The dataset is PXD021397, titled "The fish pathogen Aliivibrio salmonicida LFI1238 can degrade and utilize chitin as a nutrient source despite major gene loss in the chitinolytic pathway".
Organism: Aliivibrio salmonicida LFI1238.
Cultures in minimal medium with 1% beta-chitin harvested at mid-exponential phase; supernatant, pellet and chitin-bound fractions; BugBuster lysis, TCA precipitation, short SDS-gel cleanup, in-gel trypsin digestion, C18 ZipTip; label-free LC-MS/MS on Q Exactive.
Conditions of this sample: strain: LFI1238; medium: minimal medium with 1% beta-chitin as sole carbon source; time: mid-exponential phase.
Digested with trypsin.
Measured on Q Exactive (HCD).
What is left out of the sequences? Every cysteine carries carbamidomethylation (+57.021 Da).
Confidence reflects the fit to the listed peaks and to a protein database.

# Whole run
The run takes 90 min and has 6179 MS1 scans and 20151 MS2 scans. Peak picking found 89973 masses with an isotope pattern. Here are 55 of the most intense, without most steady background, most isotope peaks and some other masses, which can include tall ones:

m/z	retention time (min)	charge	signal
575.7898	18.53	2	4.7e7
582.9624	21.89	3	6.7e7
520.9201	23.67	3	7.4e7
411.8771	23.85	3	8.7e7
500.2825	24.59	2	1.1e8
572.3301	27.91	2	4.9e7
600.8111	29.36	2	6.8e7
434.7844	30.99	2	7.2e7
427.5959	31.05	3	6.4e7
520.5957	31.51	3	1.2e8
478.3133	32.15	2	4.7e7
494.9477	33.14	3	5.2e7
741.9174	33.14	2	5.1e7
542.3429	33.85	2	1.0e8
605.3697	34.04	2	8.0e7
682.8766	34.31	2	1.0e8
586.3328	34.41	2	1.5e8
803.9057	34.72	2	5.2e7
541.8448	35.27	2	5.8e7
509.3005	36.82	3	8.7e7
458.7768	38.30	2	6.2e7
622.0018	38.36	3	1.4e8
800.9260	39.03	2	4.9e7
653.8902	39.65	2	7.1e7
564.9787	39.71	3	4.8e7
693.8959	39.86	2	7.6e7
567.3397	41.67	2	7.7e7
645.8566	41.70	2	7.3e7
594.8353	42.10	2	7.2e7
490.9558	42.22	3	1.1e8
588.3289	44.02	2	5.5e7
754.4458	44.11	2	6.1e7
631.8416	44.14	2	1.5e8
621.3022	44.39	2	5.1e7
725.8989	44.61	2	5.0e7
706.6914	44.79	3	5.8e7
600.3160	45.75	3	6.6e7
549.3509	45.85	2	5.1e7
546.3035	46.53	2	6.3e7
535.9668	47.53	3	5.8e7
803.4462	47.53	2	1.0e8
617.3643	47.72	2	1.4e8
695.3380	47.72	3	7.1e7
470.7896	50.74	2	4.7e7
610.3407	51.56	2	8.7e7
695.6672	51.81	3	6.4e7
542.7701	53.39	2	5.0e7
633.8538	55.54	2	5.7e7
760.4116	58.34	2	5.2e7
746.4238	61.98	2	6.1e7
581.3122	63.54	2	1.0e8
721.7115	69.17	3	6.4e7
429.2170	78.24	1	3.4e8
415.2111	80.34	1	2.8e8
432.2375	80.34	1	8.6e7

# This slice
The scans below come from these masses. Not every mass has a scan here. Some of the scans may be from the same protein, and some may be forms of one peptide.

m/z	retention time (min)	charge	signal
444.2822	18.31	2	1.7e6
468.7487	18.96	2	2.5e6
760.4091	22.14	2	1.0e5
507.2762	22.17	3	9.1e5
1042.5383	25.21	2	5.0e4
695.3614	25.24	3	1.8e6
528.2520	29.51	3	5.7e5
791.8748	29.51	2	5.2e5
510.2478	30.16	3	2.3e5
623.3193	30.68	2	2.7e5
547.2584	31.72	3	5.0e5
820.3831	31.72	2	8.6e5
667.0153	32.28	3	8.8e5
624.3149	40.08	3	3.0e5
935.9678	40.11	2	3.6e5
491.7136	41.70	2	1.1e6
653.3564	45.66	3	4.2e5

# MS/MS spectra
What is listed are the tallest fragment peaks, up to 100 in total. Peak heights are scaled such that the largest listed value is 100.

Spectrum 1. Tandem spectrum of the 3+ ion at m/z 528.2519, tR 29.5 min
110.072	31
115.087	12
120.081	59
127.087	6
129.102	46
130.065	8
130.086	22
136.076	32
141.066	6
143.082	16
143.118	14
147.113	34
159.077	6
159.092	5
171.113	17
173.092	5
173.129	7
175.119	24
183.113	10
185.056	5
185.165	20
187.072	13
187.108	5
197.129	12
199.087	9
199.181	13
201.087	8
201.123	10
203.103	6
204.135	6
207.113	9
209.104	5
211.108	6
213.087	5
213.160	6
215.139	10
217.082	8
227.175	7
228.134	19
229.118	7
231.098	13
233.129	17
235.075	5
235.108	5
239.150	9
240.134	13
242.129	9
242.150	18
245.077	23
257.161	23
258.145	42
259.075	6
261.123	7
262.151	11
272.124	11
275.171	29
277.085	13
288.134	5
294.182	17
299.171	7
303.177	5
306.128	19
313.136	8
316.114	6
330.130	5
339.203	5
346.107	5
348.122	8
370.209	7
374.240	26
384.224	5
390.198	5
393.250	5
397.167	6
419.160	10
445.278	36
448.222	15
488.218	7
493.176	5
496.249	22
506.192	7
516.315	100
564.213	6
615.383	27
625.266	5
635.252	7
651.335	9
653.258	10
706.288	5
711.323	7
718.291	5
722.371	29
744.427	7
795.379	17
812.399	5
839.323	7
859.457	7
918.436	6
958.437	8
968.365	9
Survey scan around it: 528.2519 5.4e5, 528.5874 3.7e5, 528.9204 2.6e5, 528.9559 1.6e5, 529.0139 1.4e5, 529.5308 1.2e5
Peptide call: AAEM(ox)SFADEVAAVQK (0.99)
Source protein: Elongation factor Ts (tsf, B6EK56)
Explained peaks:
516.315 → y5
120.081 → imm. F
129.102 → y1-H2O
258.145 → y2-NH3
445.278 → y4
147.113 → y1
275.171 → y2
615.383 → y6
374.240 → y3
257.161 → y2-H2O
130.086 → y1-NH3
242.150 → internal-VAA
143.082 → b2
115.087 → a2
272.124 → b3
419.160 → b4
653.258 → b6
968.365 → b9
348.122 → internal-AEM(ox)
635.252 → b6-H2O
299.171 → internal-AVQ
839.323 → b8
859.457 → y8
370.209 → internal-AAVQ
744.427 → y7
506.192 → b5
316.114 → internal-ADE
625.266 → a6
706.288 → b7-H2O

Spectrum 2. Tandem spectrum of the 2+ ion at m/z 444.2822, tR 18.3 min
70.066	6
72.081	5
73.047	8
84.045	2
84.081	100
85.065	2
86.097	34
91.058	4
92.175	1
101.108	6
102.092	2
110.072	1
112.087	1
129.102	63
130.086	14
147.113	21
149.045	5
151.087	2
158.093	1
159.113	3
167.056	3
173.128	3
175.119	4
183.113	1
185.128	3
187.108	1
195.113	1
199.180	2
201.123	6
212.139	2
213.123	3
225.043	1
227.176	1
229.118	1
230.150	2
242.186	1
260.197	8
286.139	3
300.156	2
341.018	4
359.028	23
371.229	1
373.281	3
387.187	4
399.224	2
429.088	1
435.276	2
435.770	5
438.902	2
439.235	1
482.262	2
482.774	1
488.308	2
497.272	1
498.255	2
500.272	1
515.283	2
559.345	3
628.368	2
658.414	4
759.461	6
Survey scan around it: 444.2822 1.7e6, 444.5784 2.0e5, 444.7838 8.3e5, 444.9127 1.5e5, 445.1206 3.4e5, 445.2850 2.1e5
Peptide call: KTVADILK (0.99)
Source protein: Elongation factor Ts (tsf, B6EK56)
Explained peaks:
84.081 → imm. K-NH3
129.102 → y1-H2O
86.097 → imm. L/I
147.113 → y1
130.086 → y1-NH3
260.197 → y2
101.108 → a1
759.461 → y7
435.770 → prec-NH3^2
72.081 → imm. V
387.187 → internal-TVAD
658.414 → y6
373.281 → y3
286.139 → internal-VAD
213.123 → b2-NH3
559.345 → y5
515.283 → b5
628.368 → b6
300.156 → internal-ADI
230.150 → b2
212.139 → b2-H2O
498.255 → b5-NH3
488.308 → y4
399.224 → internal-VADI
435.276 → prec-H2O^2
242.186 → y2-H2O
497.272 → b5-H2O
371.229 → b7^2

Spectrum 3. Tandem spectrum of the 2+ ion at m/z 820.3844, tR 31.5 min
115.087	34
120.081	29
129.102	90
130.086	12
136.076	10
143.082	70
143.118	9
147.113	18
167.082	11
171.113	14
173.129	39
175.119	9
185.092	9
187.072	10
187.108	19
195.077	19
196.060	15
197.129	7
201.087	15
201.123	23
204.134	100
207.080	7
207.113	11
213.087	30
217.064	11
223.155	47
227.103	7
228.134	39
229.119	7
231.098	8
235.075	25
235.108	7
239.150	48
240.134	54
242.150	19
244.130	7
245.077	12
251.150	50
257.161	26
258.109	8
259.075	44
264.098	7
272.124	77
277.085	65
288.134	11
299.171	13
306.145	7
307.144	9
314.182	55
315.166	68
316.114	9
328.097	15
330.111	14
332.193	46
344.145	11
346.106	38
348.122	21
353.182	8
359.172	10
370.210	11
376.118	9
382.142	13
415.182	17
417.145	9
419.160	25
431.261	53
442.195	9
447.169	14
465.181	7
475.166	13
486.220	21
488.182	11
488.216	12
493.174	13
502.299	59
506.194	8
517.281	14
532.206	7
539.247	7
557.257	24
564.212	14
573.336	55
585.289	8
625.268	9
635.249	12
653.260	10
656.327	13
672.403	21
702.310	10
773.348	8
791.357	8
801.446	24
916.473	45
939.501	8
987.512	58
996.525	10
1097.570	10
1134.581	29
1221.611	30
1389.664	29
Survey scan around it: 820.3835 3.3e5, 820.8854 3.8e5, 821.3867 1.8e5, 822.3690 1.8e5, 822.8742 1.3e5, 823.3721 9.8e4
Relative to scan 1, this peptide measures about 57.02 Da heavier. Recurring here: scan 1's b2, b3, b4, b5 and b6. Shifted by that mass: that scan's y1 to 204.134 (y2 here), y2 to 332.193 (y3 here), y3 to 431.261 (y4 here), y4 to 502.299 (y5 here), y5 to 573.336 (y6 here).
Peptide call: AAEM(ox)SFADEVAAVQKG (0.99)
Source protein: Elongation factor Ts (tsf, B6EK56)
Explained peaks:
204.134 → y2
272.124 → b3
143.082 → b2
315.166 → y3-NH3
502.299 → y5
987.512 → y10
314.182 → y3-H2O
573.336 → y6
431.261 → y4
332.193 → y3
916.473 → y9
115.087 → a2
1221.611 → y12
120.081 → imm. F
1134.581 → y11
419.160 → b4
801.446 → y8
672.403 → y7
348.122 → internal-AEM(ox)
187.108 → y2-NH3
242.150 → internal-VAA
415.182 → internal-ADEV
330.111 → internal-AEM(ox)-H2O
382.142 → internal-M(ox)SF
299.171 → internal-AVQ
635.249 → b6-H2O
344.145 → internal-DEV
488.182 → b5-H2O
288.134 → internal-SFA-H2O
370.210 → internal-AAVQ
653.260 → b6
442.195 → b5-CH4SO
625.268 → a6
316.114 → internal-ADE
506.194 → b5
306.145 → internal-SFA
244.130 → a3

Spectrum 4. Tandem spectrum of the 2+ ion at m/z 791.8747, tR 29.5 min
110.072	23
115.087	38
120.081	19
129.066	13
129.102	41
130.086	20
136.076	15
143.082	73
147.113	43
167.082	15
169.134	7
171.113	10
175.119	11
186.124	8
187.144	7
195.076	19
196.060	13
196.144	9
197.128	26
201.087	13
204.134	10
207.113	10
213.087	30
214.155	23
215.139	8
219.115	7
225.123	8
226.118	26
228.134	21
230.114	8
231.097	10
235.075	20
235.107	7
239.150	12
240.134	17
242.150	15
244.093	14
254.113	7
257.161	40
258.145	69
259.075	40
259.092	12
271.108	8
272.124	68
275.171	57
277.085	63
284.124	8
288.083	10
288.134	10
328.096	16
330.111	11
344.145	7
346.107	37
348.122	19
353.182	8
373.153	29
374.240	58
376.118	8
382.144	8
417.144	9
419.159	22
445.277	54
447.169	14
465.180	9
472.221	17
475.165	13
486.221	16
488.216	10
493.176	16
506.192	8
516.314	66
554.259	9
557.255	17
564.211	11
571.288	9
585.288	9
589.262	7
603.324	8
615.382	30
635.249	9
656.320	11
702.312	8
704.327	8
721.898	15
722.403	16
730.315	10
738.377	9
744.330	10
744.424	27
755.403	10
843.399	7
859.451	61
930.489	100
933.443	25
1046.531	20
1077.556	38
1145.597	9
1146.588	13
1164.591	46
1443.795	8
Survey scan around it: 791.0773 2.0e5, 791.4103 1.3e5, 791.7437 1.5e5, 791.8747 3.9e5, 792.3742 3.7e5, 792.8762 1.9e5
Same neutral mass as scan 1, at another charge and at about the same time. The peaks in common include scan 1's y1, y2, y3, y4, y5, y6, y7 and y8.
Peptide call: AAEM(ox)SFADEVAAVQK (0.99)
Source protein: Elongation factor Ts (tsf, B6EK56)
Explained peaks:
930.489 → y9
143.082 → b2
258.145 → y2-NH3
272.124 → b3
516.314 → y5
277.085 → internal-EM(ox)
859.451 → y8
374.240 → y3
275.171 → y2
445.277 → y4
1164.591 → y11
147.113 → y1
129.102 → y1-H2O
257.161 → y2-H2O
259.075 → internal-EM(ox)-H2O
115.087 → a2
1077.556 → y10
615.382 → y6
744.424 → y7
419.159 → b4
228.134 → internal-VQ
235.075 → internal-M(ox)S
130.086 → y1-NH3
348.122 → internal-AEM(ox)
120.081 → imm. F
242.150 → internal-VAA
201.087 → internal-AE
1146.588 → y11-H2O
330.111 → internal-AEM(ox)-H2O
656.320 → y12^2
207.113 → internal-SF-CO
171.113 → internal-VA
635.249 → b6-H2O
382.144 → internal-M(ox)SF
506.192 → b5
344.145 → internal-DEV
589.262 → b6-CH4SO
254.113 → b3-H2O
235.107 → internal-SF

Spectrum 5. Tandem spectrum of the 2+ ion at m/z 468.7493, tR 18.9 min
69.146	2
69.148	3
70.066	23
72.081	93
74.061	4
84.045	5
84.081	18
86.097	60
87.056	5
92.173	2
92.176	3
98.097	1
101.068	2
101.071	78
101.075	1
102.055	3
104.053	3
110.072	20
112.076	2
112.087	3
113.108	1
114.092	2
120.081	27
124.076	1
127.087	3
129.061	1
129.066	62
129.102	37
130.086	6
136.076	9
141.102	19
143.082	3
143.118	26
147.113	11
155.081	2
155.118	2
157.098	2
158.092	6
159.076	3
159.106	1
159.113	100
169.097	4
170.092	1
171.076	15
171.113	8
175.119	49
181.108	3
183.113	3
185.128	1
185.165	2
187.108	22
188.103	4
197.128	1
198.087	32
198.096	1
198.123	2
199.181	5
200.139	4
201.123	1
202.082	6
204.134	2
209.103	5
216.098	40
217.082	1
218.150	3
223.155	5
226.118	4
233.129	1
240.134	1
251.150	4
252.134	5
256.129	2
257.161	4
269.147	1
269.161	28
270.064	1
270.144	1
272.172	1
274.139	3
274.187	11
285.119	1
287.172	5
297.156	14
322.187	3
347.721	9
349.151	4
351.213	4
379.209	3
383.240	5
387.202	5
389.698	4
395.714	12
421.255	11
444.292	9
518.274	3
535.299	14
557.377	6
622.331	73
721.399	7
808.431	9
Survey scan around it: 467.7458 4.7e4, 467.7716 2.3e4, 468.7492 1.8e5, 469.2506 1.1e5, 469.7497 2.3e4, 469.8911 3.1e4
Peptide call: GASVSNFVR (0.99)
Source protein: Elongation factor Ts (tsf, B6EK56)
Explained peaks:
159.113 → internal-SV-CO
72.081 → imm. V
101.071 → a2
622.331 → y5
129.066 → b2
175.119 → y1
216.098 → b3
198.087 → b3-H2O
120.081 → imm. F
187.108 → internal-SV
297.156 → b4-H2O
535.299 → y4
395.714 → y7-H2O^2
274.187 → y2
421.255 → y3
808.431 → y7
721.399 → y6
202.082 → internal-SN
158.092 → y1-NH3
87.056 → imm. N
188.103 → a3
169.097 → internal-SV-H2O
257.161 → y2-NH3
349.151 → internal-SNF
112.087 → imm. R-NH3
518.274 → y4-NH3
159.076 → internal-AS
274.139 → internal-SVS
256.129 → internal-SVS-H2O

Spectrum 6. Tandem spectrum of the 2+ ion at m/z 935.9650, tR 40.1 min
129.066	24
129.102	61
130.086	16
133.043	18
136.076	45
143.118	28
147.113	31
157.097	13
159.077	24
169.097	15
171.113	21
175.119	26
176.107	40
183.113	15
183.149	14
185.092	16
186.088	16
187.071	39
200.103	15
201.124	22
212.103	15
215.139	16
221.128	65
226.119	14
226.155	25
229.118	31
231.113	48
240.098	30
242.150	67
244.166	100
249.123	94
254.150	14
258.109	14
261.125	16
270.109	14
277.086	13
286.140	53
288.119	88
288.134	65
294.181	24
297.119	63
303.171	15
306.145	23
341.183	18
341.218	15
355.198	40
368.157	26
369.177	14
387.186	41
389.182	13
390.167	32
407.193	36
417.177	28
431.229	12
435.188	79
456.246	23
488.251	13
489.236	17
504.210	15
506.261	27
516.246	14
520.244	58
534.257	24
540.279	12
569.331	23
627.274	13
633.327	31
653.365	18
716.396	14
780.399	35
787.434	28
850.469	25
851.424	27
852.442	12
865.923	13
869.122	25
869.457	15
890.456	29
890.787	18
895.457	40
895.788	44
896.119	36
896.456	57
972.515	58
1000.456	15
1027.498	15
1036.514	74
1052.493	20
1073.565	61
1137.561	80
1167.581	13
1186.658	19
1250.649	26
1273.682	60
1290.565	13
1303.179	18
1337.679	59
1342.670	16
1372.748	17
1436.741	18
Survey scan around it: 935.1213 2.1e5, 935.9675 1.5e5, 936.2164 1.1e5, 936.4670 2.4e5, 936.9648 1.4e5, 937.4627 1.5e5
Peptide call: FTGEVSLTGQAFIM(ox)EPK (0.99)
Source protein: Elongation factor Ts (tsf, B6EK56)
Explained peaks:
244.166 → y2
249.123 → b2
288.119 → internal-TGE
1137.561 → y10
435.188 → b4
1036.514 → y9
221.128 → a2
288.134 → b3-H2O
129.102 → y1-H2O
1073.565 → y10-CH4SO
1273.682 → y12-CH4SO
1337.679 → y12
520.244 → y4
972.515 → y9-CH4SO
286.140 → internal-GEV
231.113 → b2-H2O
387.186 → internal-TGEV
355.198 → y3-H2O
407.193 → a4
780.399 → y6
390.167 → internal-IM(ox)E
147.113 → y1
633.327 → y5
787.434 → y7-CH4SO
417.177 → b4-H2O
506.261 → a5
1250.649 → y11
226.155 → y2-H2O
534.257 → b5
456.246 → y4-CH4SO
569.331 → y5-CH4SO
306.145 → b3
1436.741 → y13
1372.748 → y13-CH4SO
130.086 → y1-NH3
270.109 → internal-TGE-H2O
716.396 → y6-CH4SO
516.246 → b5-H2O

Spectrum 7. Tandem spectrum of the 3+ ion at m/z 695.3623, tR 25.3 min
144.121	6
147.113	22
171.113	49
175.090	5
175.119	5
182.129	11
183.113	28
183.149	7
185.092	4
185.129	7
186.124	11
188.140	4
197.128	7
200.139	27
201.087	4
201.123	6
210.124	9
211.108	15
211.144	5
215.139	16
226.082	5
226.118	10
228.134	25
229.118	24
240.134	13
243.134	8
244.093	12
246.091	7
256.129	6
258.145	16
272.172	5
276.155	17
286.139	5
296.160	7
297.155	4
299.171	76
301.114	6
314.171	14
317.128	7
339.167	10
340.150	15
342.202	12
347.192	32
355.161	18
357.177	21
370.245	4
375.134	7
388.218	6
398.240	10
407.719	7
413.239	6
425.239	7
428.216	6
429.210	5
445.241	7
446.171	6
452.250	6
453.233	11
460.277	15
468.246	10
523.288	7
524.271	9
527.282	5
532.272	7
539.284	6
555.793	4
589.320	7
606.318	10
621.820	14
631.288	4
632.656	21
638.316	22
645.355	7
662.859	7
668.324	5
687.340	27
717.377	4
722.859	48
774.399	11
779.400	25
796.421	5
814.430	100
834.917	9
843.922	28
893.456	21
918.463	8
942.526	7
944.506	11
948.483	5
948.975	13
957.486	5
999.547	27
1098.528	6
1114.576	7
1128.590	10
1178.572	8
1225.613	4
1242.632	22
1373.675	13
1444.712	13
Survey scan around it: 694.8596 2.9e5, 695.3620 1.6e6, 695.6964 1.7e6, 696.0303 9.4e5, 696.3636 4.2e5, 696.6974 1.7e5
Peptide call: AVQVEIAMNEGKPQEIAEK (0.99)
Source protein: Elongation factor Ts (tsf, B6EK56)
Explained peaks:
814.430 → y7
299.171 → b3
171.113 → b2
722.859 → y13^2
347.192 → y3
843.922 → y15^2
200.139 → internal-VQ-CO
999.547 → y9
687.340 → y12^2
228.134 → internal-VQ
779.400 → y14^2
229.118 → internal-VE
1242.632 → y11
147.113 → y1
357.177 → internal-QVE
893.456 → y16^2
355.161 → internal-PQE
276.155 → y2
258.145 → y2-H2O
215.139 → internal-EI-CO
460.277 → y4
211.108 → internal-VE-H2O
314.171 → internal-EIA
621.820 → y11^2
948.975 → y17-NH3^2
1373.675 → y12
1444.712 → y13
342.202 → internal-VEI
244.093 → internal-NE
186.124 → internal-GK
339.167 → internal-QVE-H2O
398.240 → b4
468.246 → internal-PQEI
226.118 → internal-PQ
1128.590 → y10
834.917 → y15-H2O^2
243.134 → internal-EI
407.719 → y7^2
246.091 → internal-MN
296.160 → internal-EIA-H2O
185.129 → internal-IA
942.526 → y8
375.134 → internal-MNE
317.128 → internal-AMN
589.320 → y5
539.284 → internal-PQEIA
201.123 → internal-VE-CO
301.114 → internal-NEG
446.171 → internal-AMNE
413.239 → internal-VEIA
668.324 → internal-PQEIAE
527.282 → b5
957.486 → y17^2
796.421 → y7-H2O
429.210 → internal-NEGK
226.082 → internal-NE-H2O
948.483 → y17-H2O^2
1225.613 → y11-NH3
370.245 → a4
201.087 → internal-AE
717.377 → y6
555.793 → y10-H2O^2
Likely also present: LPSM(ox)GIELSGPGSK, charge 2, m/z 694.86; its peaks: b2 211.144, y4 388.218, y5 445.241, y6 532.272, y7 645.355, y8 774.399, y10 944.506, y12 1178.572

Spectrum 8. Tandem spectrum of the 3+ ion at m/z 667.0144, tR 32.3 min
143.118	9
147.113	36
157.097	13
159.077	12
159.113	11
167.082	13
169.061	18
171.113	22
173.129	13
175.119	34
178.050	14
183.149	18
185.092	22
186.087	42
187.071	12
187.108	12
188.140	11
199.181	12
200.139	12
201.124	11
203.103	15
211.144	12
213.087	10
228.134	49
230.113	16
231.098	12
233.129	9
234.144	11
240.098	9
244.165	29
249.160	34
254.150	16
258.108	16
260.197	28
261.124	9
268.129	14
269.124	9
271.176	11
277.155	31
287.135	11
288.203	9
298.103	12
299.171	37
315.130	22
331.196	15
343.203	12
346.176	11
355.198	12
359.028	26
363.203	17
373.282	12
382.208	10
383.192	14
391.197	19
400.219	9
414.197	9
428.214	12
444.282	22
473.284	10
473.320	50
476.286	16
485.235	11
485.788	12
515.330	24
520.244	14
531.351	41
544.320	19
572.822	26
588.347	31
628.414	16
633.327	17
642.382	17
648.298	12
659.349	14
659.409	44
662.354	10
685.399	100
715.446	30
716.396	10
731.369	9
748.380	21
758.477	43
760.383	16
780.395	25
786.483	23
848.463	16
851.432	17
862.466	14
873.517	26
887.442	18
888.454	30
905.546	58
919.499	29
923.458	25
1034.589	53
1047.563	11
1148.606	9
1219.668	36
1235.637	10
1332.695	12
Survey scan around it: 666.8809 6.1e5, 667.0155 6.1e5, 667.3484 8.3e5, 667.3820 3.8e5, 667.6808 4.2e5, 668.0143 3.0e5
Compared with scan 6, the neutral mass is about 128.11 Da heavier. Recurring here: that scan's y1, y2, y4, y5 and y6. Moved by the same mass: scan 6's b5 to 662.354 (b6 here).
Peptide call: KFTGEVSLTGQAFIM(ox)EPK (0.90)
Source protein: Elongation factor Ts (tsf, B6EK56)
Explained peaks:
147.113 → y1
244.165 → y2
780.395 → y6
633.327 → y5
851.432 → y7
520.244 → y4
862.466 → b8
355.198 → y3-H2O
187.108 → y3^2
662.354 → b6
716.396 → y6-CH4SO
731.369 → b7-H2O

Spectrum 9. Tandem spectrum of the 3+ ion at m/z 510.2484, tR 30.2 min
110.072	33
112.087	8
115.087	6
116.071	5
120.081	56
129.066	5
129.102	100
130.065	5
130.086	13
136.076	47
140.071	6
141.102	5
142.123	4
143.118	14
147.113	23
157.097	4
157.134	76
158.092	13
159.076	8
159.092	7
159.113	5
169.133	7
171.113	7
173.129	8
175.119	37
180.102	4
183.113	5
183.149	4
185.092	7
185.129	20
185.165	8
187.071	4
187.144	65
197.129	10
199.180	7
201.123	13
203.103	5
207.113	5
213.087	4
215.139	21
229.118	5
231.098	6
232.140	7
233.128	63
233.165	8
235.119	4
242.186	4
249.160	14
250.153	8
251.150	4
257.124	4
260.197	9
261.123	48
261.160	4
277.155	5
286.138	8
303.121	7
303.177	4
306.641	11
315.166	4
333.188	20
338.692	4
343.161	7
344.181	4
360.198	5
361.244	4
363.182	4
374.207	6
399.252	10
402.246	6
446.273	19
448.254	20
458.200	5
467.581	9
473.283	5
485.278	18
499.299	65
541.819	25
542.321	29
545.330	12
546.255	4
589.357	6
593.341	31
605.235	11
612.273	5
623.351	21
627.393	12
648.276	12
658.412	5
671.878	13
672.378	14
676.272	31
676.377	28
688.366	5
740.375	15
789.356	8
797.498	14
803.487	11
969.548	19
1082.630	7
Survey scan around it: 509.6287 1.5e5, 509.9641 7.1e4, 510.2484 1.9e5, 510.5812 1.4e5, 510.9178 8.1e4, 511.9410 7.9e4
Peptide call: ERGDM(ox)ALM(ox)FLTGR (0.99)
Source protein: Aerobic respiration control protein ArcA (arcA, B6EKZ0)
Explained peaks:
120.081 → imm. F
175.119 → y1
676.272 → b6
593.341 → y5
676.377 → y6-CH4SO
333.188 → y3
446.273 → y4
740.375 → y6
158.092 → y1-NH3
648.276 → a6
605.235 → b5
112.087 → imm. R-NH3
789.356 → b7
303.121 → b5^2
232.140 → y2
458.200 → b4
612.273 → b6-CH4SO
Likely also present: ALPYIGDGLKPVQR, charge 3, m/z 509.63; its peaks: b2 185.129, y2 303.177, y3 402.246, y4 499.299, y5 627.393, y7 797.498, y9 969.548, y10 1082.630

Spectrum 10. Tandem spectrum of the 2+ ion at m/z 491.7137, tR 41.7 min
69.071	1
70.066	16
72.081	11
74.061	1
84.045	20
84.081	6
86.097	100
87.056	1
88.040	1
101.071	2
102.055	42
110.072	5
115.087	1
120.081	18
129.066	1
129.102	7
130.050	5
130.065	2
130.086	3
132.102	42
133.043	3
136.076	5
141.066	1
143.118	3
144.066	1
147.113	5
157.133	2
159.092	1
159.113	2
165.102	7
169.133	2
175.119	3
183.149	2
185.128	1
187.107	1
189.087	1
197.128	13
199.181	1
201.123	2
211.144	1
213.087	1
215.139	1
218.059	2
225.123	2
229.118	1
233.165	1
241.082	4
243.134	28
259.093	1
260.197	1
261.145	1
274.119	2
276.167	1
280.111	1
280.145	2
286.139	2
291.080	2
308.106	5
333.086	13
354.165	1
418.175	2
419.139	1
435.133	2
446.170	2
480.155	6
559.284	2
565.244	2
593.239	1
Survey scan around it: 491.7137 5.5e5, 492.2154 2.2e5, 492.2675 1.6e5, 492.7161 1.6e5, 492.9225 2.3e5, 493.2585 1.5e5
Peptide call: FCGDLEEL (0.99)
Source protein: Aerobic respiration control protein ArcA (arcA, B6EKZ0)
Explained peaks:
86.097 → imm. L/I
102.055 → imm. E
132.102 → y1
243.134 → y2-H2O
84.045 → imm. E-H2O
120.081 → imm. F
333.086 → internal-CGD
480.155 → b4
308.106 → b2
241.082 → internal-EE-H2O
133.043 → imm. C(cam)
201.123 → internal-DL-CO
565.244 → a5
446.170 → internal-CGDL
218.059 → internal-CG
286.139 → internal-GDL
259.093 → internal-EE
229.118 → internal-DL
280.111 → a2
261.145 → y2
593.239 → b5
88.040 → imm. D

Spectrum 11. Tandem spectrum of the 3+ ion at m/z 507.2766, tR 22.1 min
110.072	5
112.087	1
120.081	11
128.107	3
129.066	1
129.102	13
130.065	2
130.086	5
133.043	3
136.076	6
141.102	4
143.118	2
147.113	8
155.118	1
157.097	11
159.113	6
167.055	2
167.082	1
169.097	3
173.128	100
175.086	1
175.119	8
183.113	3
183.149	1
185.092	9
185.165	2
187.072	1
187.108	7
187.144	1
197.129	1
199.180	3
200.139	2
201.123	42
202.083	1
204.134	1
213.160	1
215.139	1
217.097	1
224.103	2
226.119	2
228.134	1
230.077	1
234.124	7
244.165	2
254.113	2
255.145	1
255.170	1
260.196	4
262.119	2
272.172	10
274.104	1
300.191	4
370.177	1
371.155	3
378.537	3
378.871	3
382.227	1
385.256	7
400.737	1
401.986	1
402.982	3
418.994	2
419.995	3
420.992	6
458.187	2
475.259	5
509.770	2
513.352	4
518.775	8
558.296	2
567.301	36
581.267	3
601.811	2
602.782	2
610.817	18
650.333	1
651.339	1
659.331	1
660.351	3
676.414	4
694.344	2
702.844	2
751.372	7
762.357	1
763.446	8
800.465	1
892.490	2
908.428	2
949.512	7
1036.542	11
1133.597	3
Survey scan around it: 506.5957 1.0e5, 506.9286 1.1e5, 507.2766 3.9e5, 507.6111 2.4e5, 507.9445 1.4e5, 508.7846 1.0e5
Peptide call: SLVSPSGESYKLPR (0.99)
Source protein: Aerobic respiration control protein ArcA (arcA, B6EKZ0)
Explained peaks:
173.128 → a2
201.123 → b2
567.301 → y10^2
610.817 → y11^2
157.097 → internal-SP-CO
1036.542 → y9
272.172 → y2
185.092 → internal-SP
175.119 → y1
518.775 → y9^2
763.446 → y6
385.256 → y3
187.108 → internal-VS
949.512 → y8
159.113 → internal-VS-CO
136.076 → imm. Y
475.259 → y8^2
676.414 → y5
300.191 → b3
513.352 → y4
183.113 → b2-H2O
169.097 → internal-VS-H2O
371.155 → internal-PSGE
660.351 → y12^2
1133.597 → y10
601.811 → y11-H2O^2
185.165 → internal-LV-CO
509.770 → y9-H2O^2
558.296 → y10-H2O^2
458.187 → internal-PSGES
892.490 → y7
187.072 → internal-GE
651.339 → y12-H2O^2
167.082 → internal-SP-H2O
255.145 → y2-NH3
213.160 → internal-LV
274.104 → internal-SGE
382.227 → y6^2
112.087 → imm. R-NH3

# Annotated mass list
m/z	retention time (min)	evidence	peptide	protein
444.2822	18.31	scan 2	KTVADILK	tsf
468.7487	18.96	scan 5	GASVSNFVR	tsf
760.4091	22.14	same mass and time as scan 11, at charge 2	SLVSPSGESYKLPR	arcA
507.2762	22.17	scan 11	SLVSPSGESYKLPR	arcA
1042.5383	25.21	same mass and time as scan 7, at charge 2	AVQVEIAMNEGKPQEIAEK	tsf
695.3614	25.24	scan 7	AVQVEIAMNEGKPQEIAEK	tsf
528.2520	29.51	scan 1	AAEM(ox)SFADEVAAVQK	tsf
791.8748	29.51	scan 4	AAEM(ox)SFADEVAAVQK	tsf
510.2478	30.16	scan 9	ERGDM(ox)ALM(ox)FLTGR	arcA
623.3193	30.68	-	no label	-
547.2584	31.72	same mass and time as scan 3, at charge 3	AAEM(ox)SFADEVAAVQKG	tsf
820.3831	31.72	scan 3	AAEM(ox)SFADEVAAVQKG	tsf
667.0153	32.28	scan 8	KFTGEVSLTGQAFIM(ox)EPK	tsf
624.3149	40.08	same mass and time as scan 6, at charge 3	FTGEVSLTGQAFIM(ox)EPK	tsf
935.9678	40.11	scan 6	FTGEVSLTGQAFIM(ox)EPK	tsf
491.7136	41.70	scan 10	FCGDLEEL	arcA
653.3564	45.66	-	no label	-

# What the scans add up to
- Scans 1, 2, 3, 4, 5, 6, 7 and 8: 7 peptides of Elongation factor Ts (tsf, B6EK56). These scans cover residues 195-213, 221-246, 249-257 and 267-282 of its 282 residues.
- Scans 9, 10 and 11: 3 peptides of Aerobic respiration control protein ArcA (arcA, B6EKZ0). These scans cover residues 71-83, 150-163 and 232-239 of its 239 residues.